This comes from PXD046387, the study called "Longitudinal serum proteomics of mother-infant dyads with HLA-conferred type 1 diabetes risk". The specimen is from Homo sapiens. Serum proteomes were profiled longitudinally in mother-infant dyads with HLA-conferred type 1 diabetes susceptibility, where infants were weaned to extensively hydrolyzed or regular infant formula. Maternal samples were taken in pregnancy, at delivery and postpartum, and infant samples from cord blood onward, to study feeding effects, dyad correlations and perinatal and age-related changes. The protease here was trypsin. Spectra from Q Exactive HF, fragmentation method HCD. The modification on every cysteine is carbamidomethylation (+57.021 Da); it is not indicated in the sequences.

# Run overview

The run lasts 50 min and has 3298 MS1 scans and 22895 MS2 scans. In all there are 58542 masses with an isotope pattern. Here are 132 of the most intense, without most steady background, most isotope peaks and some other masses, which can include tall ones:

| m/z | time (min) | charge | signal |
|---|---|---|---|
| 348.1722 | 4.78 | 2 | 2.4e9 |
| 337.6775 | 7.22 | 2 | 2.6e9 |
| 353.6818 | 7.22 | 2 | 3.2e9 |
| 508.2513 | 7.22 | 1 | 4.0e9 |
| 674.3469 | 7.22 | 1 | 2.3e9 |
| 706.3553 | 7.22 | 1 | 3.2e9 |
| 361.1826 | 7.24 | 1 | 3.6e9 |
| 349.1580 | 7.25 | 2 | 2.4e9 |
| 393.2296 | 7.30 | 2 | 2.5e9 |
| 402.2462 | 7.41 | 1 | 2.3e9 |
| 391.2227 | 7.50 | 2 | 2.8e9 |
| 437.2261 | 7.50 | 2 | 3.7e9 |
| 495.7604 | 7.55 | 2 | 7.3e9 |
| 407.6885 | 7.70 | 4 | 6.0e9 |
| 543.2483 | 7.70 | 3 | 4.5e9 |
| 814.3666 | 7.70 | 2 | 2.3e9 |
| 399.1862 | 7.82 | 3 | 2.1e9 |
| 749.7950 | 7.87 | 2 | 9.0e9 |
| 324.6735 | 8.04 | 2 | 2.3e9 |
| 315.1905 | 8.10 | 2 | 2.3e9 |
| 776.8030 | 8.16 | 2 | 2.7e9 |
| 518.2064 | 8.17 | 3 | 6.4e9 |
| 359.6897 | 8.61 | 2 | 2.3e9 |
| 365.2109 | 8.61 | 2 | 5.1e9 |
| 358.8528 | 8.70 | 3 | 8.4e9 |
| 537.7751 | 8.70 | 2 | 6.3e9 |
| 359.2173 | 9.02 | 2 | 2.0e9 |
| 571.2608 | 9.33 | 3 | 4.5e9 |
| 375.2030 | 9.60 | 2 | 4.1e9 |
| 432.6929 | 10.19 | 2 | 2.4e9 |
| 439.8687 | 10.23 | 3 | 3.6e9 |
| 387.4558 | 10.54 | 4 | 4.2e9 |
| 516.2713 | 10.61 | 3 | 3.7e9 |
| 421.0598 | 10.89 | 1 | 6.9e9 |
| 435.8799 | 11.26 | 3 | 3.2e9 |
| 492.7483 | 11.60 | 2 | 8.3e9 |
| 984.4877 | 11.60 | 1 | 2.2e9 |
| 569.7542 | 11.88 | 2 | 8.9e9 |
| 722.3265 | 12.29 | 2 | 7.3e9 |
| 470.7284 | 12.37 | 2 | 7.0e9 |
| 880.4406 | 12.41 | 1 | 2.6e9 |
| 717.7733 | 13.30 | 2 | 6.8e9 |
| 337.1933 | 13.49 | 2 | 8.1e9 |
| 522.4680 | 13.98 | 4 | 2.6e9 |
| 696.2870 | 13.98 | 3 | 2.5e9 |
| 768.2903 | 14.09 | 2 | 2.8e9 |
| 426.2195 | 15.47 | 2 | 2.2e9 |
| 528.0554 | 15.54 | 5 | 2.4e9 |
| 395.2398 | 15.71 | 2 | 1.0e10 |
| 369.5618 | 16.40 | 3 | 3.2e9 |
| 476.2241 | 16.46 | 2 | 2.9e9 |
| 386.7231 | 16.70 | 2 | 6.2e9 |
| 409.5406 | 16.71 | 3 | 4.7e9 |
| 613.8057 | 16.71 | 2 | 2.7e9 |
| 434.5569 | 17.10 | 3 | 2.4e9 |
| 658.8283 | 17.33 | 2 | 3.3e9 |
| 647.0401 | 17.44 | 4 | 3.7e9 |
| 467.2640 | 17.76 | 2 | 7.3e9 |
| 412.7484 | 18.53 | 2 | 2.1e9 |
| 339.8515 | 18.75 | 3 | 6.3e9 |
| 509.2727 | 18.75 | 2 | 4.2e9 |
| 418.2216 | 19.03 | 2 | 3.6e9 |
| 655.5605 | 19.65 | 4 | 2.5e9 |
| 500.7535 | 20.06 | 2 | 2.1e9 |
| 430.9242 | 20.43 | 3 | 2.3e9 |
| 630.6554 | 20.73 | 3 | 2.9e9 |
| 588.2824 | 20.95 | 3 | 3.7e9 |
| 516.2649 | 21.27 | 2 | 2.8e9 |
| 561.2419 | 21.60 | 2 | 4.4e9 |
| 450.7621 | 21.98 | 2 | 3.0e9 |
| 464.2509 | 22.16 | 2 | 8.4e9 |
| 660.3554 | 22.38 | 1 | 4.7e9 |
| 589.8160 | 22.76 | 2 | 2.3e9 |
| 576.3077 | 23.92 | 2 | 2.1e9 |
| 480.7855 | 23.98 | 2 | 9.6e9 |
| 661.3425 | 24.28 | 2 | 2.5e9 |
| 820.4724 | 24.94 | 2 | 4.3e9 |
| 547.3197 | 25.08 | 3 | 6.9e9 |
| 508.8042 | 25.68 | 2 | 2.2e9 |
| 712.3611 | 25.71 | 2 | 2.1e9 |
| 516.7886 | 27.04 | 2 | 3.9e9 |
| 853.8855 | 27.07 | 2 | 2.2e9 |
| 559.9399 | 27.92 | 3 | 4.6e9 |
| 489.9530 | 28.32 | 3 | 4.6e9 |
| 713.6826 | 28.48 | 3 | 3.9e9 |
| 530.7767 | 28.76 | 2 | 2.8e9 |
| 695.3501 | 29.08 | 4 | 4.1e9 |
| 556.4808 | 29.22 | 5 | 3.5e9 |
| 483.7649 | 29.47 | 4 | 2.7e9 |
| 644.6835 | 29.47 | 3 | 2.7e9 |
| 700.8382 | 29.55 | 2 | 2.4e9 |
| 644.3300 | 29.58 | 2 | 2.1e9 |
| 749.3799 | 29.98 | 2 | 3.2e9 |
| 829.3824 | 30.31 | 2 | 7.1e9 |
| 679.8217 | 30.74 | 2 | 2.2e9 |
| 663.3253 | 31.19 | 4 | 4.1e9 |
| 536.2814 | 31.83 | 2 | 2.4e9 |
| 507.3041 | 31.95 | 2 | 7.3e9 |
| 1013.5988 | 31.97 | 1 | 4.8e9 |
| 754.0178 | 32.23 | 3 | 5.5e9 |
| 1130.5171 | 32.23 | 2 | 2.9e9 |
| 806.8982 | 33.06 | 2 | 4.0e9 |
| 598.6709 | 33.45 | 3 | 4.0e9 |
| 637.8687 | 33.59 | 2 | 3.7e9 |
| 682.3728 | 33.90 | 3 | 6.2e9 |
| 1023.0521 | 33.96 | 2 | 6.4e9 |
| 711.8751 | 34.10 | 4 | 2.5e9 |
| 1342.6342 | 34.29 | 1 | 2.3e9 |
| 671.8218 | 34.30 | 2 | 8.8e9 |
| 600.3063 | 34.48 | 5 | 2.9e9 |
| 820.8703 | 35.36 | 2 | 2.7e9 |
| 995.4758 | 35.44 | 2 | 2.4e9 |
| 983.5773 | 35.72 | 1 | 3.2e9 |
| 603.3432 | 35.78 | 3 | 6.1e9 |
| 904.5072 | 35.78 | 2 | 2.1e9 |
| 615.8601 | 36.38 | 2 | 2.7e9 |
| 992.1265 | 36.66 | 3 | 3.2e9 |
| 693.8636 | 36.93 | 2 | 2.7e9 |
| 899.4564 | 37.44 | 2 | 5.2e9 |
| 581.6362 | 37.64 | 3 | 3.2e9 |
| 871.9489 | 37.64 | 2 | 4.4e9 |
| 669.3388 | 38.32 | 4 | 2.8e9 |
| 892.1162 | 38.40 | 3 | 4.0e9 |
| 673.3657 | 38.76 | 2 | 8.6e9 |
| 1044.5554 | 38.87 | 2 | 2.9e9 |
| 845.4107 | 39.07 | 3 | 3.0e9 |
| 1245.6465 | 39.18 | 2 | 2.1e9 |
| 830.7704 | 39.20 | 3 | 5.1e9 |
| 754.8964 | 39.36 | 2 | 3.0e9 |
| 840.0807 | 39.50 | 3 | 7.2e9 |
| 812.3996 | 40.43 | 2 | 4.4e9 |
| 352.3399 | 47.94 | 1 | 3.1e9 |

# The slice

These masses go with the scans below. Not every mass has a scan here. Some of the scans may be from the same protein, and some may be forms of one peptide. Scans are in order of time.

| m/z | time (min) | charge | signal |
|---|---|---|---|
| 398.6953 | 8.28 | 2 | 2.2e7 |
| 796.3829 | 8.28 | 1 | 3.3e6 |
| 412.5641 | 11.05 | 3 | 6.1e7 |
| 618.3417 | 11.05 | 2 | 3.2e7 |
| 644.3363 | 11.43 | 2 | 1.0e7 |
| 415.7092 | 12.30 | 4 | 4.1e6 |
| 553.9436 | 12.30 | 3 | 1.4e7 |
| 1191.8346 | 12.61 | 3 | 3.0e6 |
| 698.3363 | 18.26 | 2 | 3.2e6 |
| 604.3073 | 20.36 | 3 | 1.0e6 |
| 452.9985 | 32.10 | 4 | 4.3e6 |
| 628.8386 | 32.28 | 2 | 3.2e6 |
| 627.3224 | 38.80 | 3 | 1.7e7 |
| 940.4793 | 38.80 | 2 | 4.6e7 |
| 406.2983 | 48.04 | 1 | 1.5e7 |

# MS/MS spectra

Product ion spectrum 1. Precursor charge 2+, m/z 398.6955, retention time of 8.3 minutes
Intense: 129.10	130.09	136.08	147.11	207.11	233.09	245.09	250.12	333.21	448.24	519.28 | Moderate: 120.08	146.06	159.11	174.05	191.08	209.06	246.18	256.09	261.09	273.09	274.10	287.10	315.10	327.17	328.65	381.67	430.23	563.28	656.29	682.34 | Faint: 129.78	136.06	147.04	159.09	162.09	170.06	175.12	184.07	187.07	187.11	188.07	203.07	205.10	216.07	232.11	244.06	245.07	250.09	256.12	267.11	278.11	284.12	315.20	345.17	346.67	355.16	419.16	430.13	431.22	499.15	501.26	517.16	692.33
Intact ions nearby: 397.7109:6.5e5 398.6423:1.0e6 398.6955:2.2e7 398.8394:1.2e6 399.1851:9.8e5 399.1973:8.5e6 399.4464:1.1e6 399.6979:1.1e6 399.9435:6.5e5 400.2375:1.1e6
Match: NYADSVK, secure
Ion assignments: y(1)-H2O = 129.10; y(1)-NH3 = 130.09; imm. Y = 136.08; y(1) = 147.11; internal SV-CO = 159.11; internal AD = 187.07; internal SV = 187.11; internal DS = 203.07; y(2) = 246.18; a(2) = 250.12; internal ADS-H2O = 256.09; b(2)-NH3 = 261.09; internal ADS = 274.10; b(2) = 278.11; y(3)-H2O = 315.20; y(3) = 333.21; y(4)-H2O = 430.23; y(4) = 448.24; y(5)-H2O = 501.26; y(5) = 519.28; y(6) = 682.34

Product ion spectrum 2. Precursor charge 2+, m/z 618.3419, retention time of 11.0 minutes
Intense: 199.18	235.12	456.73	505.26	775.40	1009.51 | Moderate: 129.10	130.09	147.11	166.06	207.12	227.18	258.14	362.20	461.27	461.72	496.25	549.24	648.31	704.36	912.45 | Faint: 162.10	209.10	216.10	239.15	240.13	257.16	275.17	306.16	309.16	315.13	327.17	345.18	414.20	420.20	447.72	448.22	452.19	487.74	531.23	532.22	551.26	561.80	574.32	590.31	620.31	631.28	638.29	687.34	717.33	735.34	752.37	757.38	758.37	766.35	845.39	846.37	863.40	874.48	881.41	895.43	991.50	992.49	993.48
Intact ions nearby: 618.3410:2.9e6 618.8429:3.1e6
Match: LLPHANEVSQK, secure
Ion assignments: y(1)-H2O = 129.10; y(1)-NH3 = 130.09; y(1) = 147.11; a(2) = 199.18; internal PH-CO = 207.12; internal HA = 209.10; internal SQ = 216.10; b(2) = 227.18; internal PH = 235.12; y(2)-H2O = 257.16; y(2)-NH3 = 258.14; y(2) = 275.17; internal PHA = 306.16; internal ANE = 315.13; y(3)-NH3 = 345.18; y(3) = 362.20; internal ANEV = 414.20; internal PHAN = 420.20; y(8)-H2O++ = 447.72; y(8)-NH3++ = 448.22; internal HANE = 452.19; y(8)++ = 456.73; y(4) = 461.27; y(9)-H2O++ = 496.25; y(9)++ = 505.26; internal PHANE = 549.24; y(10)++ = 561.80; y(5) = 590.31; internal PHANEV = 648.31; y(6)-NH3 = 687.34; y(6) = 704.36; y(7)-H2O = 757.38; b(8) = 874.48; y(8)-NH3 = 895.43; y(8) = 912.45; y(9)-H2O = 991.50; y(9) = 1009.51

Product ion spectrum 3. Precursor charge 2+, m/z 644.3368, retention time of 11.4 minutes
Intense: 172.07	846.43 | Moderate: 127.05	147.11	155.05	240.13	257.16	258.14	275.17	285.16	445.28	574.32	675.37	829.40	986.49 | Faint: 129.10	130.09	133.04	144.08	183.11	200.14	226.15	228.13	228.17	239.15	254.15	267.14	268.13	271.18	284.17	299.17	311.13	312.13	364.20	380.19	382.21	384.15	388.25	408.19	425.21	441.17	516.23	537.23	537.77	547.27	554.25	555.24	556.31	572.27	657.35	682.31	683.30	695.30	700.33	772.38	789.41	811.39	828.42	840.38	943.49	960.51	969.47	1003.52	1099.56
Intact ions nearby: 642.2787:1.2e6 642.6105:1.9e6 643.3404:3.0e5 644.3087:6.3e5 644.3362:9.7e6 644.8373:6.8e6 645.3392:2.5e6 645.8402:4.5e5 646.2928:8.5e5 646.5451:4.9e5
Match: GNLR[Deamidated]GNTEGLQK, probable
Ion assignments: y(1)-H2O = 129.10; y(1)-NH3 = 130.09; a(2) = 144.08; y(1) = 147.11; b(2)-NH3 = 155.05; b(2) = 172.07; internal NL-CO = 200.14; internal NL = 228.13; a(3) = 257.16; y(2)-NH3 = 258.14; b(3)-H2O = 267.14; b(3)-NH3 = 268.13; internal LR[Deamidated] = 271.18; y(2) = 275.17; b(3) = 285.16; internal GLQ = 299.17; y(3) = 388.25; b(4)-NH3 = 425.21; y(4) = 445.28; y(5)-H2O = 556.31; y(5) = 574.32; y(6)-H2O = 657.35; y(6) = 675.37; y(7)-NH3 = 772.38; y(7) = 789.41; y(8)-H2O = 828.42; y(8)-NH3 = 829.40; y(8) = 846.43; y(9)-NH3 = 986.49; y(9) = 1003.52

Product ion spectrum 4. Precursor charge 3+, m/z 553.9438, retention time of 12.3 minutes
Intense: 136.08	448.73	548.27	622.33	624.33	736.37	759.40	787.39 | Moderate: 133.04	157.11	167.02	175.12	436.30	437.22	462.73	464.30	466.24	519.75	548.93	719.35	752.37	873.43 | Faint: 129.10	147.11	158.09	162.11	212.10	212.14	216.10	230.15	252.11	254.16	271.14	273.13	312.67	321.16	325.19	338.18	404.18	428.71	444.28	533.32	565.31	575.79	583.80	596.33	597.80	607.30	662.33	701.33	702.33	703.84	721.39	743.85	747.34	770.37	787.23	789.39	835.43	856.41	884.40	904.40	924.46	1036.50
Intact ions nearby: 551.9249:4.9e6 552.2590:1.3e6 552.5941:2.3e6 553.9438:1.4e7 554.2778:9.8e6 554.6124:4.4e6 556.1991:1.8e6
Match: RPPLCYHNGVQYR, secure
Ion assignments: imm. C(cam) = 133.04; imm. Y = 136.08; y(1)-H2O = 157.11; y(1)-NH3 = 158.09; y(1) = 175.12; internal HN = 252.11; b(2) = 254.16; internal NGV = 271.14; b(5)++ = 312.67; y(2)-NH3 = 321.16; y(2) = 338.18; y(7)-NH3++ = 428.71; a(4) = 436.30; y(7)++ = 437.22; b(7)++ = 462.73; b(4) = 464.30; y(3) = 466.24; b(8)++ = 519.75; b(9)++ = 548.27; y(4) = 565.31; a(5) = 596.33; b(10)++ = 597.80; b(5)-NH3 = 607.30; y(5) = 622.33; b(5) = 624.33; y(11)++ = 703.84; y(6)-NH3 = 719.35; y(6) = 736.37; y(12)-NH3++ = 743.85; y(12)++ = 752.37; a(6) = 759.40; b(6)-NH3 = 770.37; b(6) = 787.39; y(7)-NH3 = 856.41; y(7) = 873.43; b(7) = 924.46; y(8) = 1036.50

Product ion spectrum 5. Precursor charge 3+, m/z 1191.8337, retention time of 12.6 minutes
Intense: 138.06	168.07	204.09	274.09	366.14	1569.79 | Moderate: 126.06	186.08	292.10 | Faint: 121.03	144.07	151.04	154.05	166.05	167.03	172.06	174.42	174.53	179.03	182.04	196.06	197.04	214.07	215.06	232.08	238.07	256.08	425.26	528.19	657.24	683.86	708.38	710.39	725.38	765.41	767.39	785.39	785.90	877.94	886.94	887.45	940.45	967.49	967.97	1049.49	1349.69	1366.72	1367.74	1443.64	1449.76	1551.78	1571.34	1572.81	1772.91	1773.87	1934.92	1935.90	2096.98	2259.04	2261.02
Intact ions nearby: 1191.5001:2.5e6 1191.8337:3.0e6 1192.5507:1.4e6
Match: VVN[Glycan:HexNAc4Hex5NeuAc2]STTGPGEHLR selected as M+2, probable
Ion assignments: ox HexNAc fragment = 138.06; ox HexNAc fragment = 144.07; ox HexNAc-2H2O = 168.07; ox HexNAc-H2O = 186.08; ox HexNAc = 204.09; ox NeuAc-H2O = 274.09; ox NeuAc = 292.10; ox HexHexNAc = 366.14; y(3) = 425.26; ox Hex2HexNAc = 528.19; ox HexHexNAcNeuAc = 657.24; Y0++ = 683.86; y(6) = 708.38; y(7) = 765.41; Y1++ = 785.39; Y1++ 13C = 785.90; Y2++ = 886.94; Y2++ 13C = 887.45; y(9) = 967.49; Y3++ = 967.97; Y0 = 1366.72; Y1 = 1569.79; Y3 = 1934.92; Y4 = 2096.98; Y5 = 2259.04

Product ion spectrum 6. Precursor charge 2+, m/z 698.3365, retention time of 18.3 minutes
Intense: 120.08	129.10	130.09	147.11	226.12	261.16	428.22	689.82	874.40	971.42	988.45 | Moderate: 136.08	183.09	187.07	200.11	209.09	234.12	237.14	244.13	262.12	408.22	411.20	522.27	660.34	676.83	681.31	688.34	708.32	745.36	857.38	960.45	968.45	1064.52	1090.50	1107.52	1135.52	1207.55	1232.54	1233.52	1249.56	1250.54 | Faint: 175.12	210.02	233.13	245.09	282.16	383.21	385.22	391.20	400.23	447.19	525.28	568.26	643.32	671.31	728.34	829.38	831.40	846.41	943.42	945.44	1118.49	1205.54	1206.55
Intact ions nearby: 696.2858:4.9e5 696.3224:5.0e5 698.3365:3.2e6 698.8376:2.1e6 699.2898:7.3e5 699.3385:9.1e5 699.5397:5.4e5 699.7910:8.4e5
Match: [Carbamyl]-RVEPYGENFNK, probable
Ion assignments: imm. F = 120.08; y(1)-H2O = 129.10; y(1)-NH3 = 130.09; imm. Y = 136.08; y(1) = 147.11; internal GE = 187.07; b(1) = 200.11; internal NF-CO = 234.12; y(2)-NH3 = 244.13; y(2) = 261.16; internal NF = 262.12; b(2)-NH3 = 282.16; y(3)-NH3 = 391.20; a(3) = 400.23; y(3) = 408.22; b(3)-NH3 = 411.20; b(3) = 428.22; internal EPYG = 447.19; y(4) = 522.27; b(9)++ = 568.26; a(5) = 660.34; b(5)-NH3 = 671.31; b(5) = 688.34; precursor-NH3++ = 689.82; b(6)-NH3 = 728.34; b(6) = 745.36; a(7) = 846.41; b(7)-NH3 = 857.38; b(7) = 874.40; a(8) = 960.45; y(8) = 968.45; b(8)-NH3 = 971.42; b(8) = 988.45; a(9) = 1107.52; b(9)-NH3 = 1118.49; b(9) = 1135.52; b(10)-NH3 = 1232.54; b(10) = 1249.56

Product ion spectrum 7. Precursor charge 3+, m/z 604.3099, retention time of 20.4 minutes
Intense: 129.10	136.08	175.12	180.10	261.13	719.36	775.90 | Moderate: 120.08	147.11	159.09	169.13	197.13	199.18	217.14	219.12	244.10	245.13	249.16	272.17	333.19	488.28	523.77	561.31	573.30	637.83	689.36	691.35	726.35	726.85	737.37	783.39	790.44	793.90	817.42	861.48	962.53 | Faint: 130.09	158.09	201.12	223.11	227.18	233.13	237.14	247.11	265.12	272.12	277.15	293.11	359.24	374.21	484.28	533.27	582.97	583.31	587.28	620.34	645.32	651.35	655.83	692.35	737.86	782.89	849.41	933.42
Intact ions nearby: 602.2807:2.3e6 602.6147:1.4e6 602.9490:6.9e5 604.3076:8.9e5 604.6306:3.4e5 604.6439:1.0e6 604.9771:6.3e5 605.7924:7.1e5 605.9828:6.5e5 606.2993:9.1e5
Match: LM[Oxidation]IYEGSKRPSGVSN[Deamidated]R, uncertain
Ion assignments: imm. Y = 136.08; y(1)-NH3 = 158.09; y(1) = 175.12; b(2)-CH4SO = 197.13; a(2) = 233.13; b(2) = 261.13; b(3) = 374.21; y(5) = 533.27; y(11)++ = 573.30; precursor-CH4SO+++ = 582.97; precursor-CH4SO+++ 13C = 583.31; y(12)++ = 637.83; y(13)++ = 719.36; y(14)++ = 775.90; y(15)-CH4SO++ = 817.42; y(15)++ = 849.41

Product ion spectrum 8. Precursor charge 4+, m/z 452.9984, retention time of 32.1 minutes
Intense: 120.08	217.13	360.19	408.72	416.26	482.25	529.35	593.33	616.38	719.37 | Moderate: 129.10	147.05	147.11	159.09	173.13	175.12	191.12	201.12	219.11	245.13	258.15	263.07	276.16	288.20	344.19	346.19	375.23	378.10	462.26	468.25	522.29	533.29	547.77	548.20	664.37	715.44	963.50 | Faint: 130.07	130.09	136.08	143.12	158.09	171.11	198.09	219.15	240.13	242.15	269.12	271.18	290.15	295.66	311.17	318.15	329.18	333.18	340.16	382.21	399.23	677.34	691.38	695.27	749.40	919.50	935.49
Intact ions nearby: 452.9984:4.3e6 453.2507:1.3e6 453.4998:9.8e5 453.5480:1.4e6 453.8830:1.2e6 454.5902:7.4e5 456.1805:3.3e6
Match: ARPHAWPFMVSLQLR, secure
Ion assignments: imm. F = 120.08; y(1)-NH3 = 158.09; imm. W = 159.09; internal SL-CO = 173.13; y(1) = 175.12; internal SL = 201.12; internal PF-CO = 217.13; internal LQ = 242.15; internal PF = 245.13; b(5)-H2O++ = 258.15; y(2)-NH3 = 271.18; y(2) = 288.20; internal SLQ-H2O = 311.17; internal SLQ = 329.18; b(6)++ = 360.19; y(3)-NH3 = 399.23; b(7)++ = 408.72; y(3) = 416.26; b(4) = 462.26; b(8)++ = 482.25; y(4) = 529.35; b(5) = 533.29; b(9)++ = 547.77; y(5) = 616.38; a(6) = 691.38; y(6) = 715.44; b(6) = 719.37; a(8) = 935.49; b(8) = 963.50
Probably mixed in: AVM[Oxidation]DDFAAFVEK, charge 3, m/z 453.55; its peaks: y(1) = 147.11; b(2) = 171.11; y(2) = 276.16; b(3) = 318.15; y(3) = 375.23; y(4) = 522.29; y(5) = 593.33; y(6) = 664.37; b(6) = 695.27

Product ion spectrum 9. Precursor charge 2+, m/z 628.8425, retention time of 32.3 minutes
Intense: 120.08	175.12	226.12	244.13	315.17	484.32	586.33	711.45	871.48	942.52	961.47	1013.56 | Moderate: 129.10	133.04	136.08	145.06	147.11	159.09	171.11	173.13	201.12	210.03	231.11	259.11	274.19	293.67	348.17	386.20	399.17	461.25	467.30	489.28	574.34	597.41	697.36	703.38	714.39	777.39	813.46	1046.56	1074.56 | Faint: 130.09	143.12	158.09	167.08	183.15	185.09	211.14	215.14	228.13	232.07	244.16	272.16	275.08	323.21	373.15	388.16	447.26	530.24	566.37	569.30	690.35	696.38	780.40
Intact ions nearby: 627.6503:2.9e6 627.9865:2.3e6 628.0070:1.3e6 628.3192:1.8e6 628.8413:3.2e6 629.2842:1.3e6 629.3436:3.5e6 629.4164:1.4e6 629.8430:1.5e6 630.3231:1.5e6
Match: [Carbamyl]-TVAACNLPIVR, probable
Ion assignments: imm. C(cam) = 133.04; internal VA-CO = 143.12; b(1) = 145.06; y(1)-NH3 = 158.09; internal VA = 171.11; y(1) = 175.12; internal LP-CO = 183.15; internal LP = 211.14; b(2)-H2O = 226.12; internal NL = 228.13; internal AC = 232.07; b(2) = 244.13; y(2) = 274.19; internal CN = 275.08; b(3) = 315.17; b(4) = 386.20; internal CNL = 388.16; y(4)-NH3 = 467.30; y(4) = 484.32; y(5) = 597.41; y(6) = 711.45; y(7) = 871.48; y(8) = 942.52; y(9) = 1013.56

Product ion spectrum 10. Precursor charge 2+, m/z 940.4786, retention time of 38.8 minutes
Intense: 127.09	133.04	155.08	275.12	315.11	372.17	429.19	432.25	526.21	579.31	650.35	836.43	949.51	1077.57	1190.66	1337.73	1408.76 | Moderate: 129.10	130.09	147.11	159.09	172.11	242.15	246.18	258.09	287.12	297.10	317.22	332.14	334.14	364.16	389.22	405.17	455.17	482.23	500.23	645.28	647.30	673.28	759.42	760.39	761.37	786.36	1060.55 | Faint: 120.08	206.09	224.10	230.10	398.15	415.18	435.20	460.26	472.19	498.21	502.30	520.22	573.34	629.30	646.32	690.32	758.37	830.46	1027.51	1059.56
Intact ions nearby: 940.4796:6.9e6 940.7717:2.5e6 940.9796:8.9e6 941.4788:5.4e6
Match: GPCR[Deamidated]AFIQLWAFDAVK, probable
Ion assignments: imm. F = 120.08; a(2) = 127.09; y(1)-H2O = 129.10; y(1)-NH3 = 130.09; imm. C(cam) = 133.04; y(1) = 147.11; b(2) = 155.08; imm. W = 159.09; internal PC-CO = 230.10; internal IQ = 242.15; y(2) = 246.18; internal PC = 258.09; a(3) = 287.12; b(3)-H2O = 297.10; b(3) = 315.11; y(3) = 317.22; internal AFD = 334.14; internal FIQ = 389.22; internal PCR[Deamidated] = 415.18; y(4) = 432.25; b(4)-NH3 = 455.17; internal AFIQ = 460.26; b(4) = 472.19; internal FIQL = 502.30; internal WAFD = 520.22; b(5)-NH3 = 526.21; y(5) = 579.31; y(6) = 650.35; b(6)-NH3 = 673.28; b(7)-NH3 = 786.36; y(7) = 836.43; y(8) = 949.51; b(9)-NH3 = 1027.51; y(9)-H2O = 1059.56; y(9)-NH3 = 1060.55; y(9) = 1077.57; y(10) = 1190.66; y(11) = 1337.73; y(12) = 1408.76

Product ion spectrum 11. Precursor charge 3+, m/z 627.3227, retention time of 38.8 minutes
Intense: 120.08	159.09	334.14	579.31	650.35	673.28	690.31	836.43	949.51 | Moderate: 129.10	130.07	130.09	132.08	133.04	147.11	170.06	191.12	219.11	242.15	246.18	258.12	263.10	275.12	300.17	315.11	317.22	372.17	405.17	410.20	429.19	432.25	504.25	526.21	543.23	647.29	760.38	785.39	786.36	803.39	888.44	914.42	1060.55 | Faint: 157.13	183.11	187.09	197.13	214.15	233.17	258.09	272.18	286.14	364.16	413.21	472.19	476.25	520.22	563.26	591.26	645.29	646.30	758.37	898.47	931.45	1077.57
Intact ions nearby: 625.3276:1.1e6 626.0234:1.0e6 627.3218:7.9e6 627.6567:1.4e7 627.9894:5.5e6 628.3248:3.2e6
The same neutral mass as scan 10, at another charge and at about the same time. The peaks in common include scan 10's y(2), y(3), y(4), y(5), y(6), y(7), y(8) and y(9).
Match: GPCR[Deamidated]AFIQLWAFDAVK, probable
Ion assignments: imm. F = 120.08; y(1)-H2O = 129.10; y(1)-NH3 = 130.09; imm. C(cam) = 133.04; y(1) = 147.11; imm. W = 159.09; internal AF-CO = 191.12; internal IQ-CO = 214.15; internal AF = 219.11; internal IQ = 242.15; y(2) = 246.18; internal PC = 258.09; internal WA = 258.12; internal FD = 263.10; internal LW-CO = 272.18; internal DAV = 286.14; internal LW = 300.17; b(3) = 315.11; y(3) = 317.22; internal AFD = 334.14; y(7)-NH3++ = 410.20; y(4) = 432.25; internal WAFD = 520.22; b(5)-NH3 = 526.21; b(5) = 543.23; y(5) = 579.31; y(6) = 650.35; b(6)-NH3 = 673.28; b(6) = 690.31; b(7)-NH3 = 786.36; b(7) = 803.39; y(7) = 836.43; b(8)-NH3 = 914.42; b(8) = 931.45; y(8) = 949.51; y(9)-NH3 = 1060.55; y(9) = 1077.57

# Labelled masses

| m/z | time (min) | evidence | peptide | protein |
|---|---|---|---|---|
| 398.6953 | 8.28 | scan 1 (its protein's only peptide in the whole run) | NYADSVK | IGHV3-11 (rests on one peptide) |
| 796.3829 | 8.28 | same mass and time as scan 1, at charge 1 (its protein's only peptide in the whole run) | NYADSVK | IGHV3-11 (rests on one peptide) |
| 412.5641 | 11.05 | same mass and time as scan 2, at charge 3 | LLPHANEVSQK | APOA4 |
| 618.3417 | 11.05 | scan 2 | LLPHANEVSQK | APOA4 |
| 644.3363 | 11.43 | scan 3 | GNLR[Deamidated]GNTEGLQK | APOA4 |
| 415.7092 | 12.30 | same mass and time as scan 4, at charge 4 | RPPLCYHNGVQYR | THBS1 |
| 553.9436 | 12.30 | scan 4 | RPPLCYHNGVQYR | THBS1 |
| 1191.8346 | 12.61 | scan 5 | VVN[Glycan:HexNAc4Hex5NeuAc2]STTGPGEHLR selected as M+2 | THBS1 |
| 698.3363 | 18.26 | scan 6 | [Carbamyl]-RVEPYGENFNK | APOA4 |
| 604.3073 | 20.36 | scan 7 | LM[Oxidation]IYEGSKRPSGVSN[Deamidated]R (only a guess) | IGLV2-23, if the peptide is right |
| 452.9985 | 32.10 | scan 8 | ARPHAWPFMVSLQLR | ELANE |
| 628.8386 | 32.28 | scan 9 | [Carbamyl]-TVAACNLPIVR | AMBP |
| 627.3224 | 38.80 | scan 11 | GPCR[Deamidated]AFIQLWAFDAVK | AMBP |
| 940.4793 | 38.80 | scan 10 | GPCR[Deamidated]AFIQLWAFDAVK | AMBP |
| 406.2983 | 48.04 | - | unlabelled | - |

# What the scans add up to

- Scans 2, 3 and 6: 3 peptides of Apolipoprotein A-IV (APOA4, P06727). These scans cover residues 113-123, 276-287 and 306-316 of its 396 residues.
- Scans 4 and 5: 2 peptides of Thrombospondin-1 (THBS1, P07996). These scans cover residues 314-326 and 1065-1077 of its 1170 residues.
- Scans 9, 10 and 11: 2 peptides of Protein AMBP (AMBP, P02760). These scans cover residues 283-309 of its 352 residues.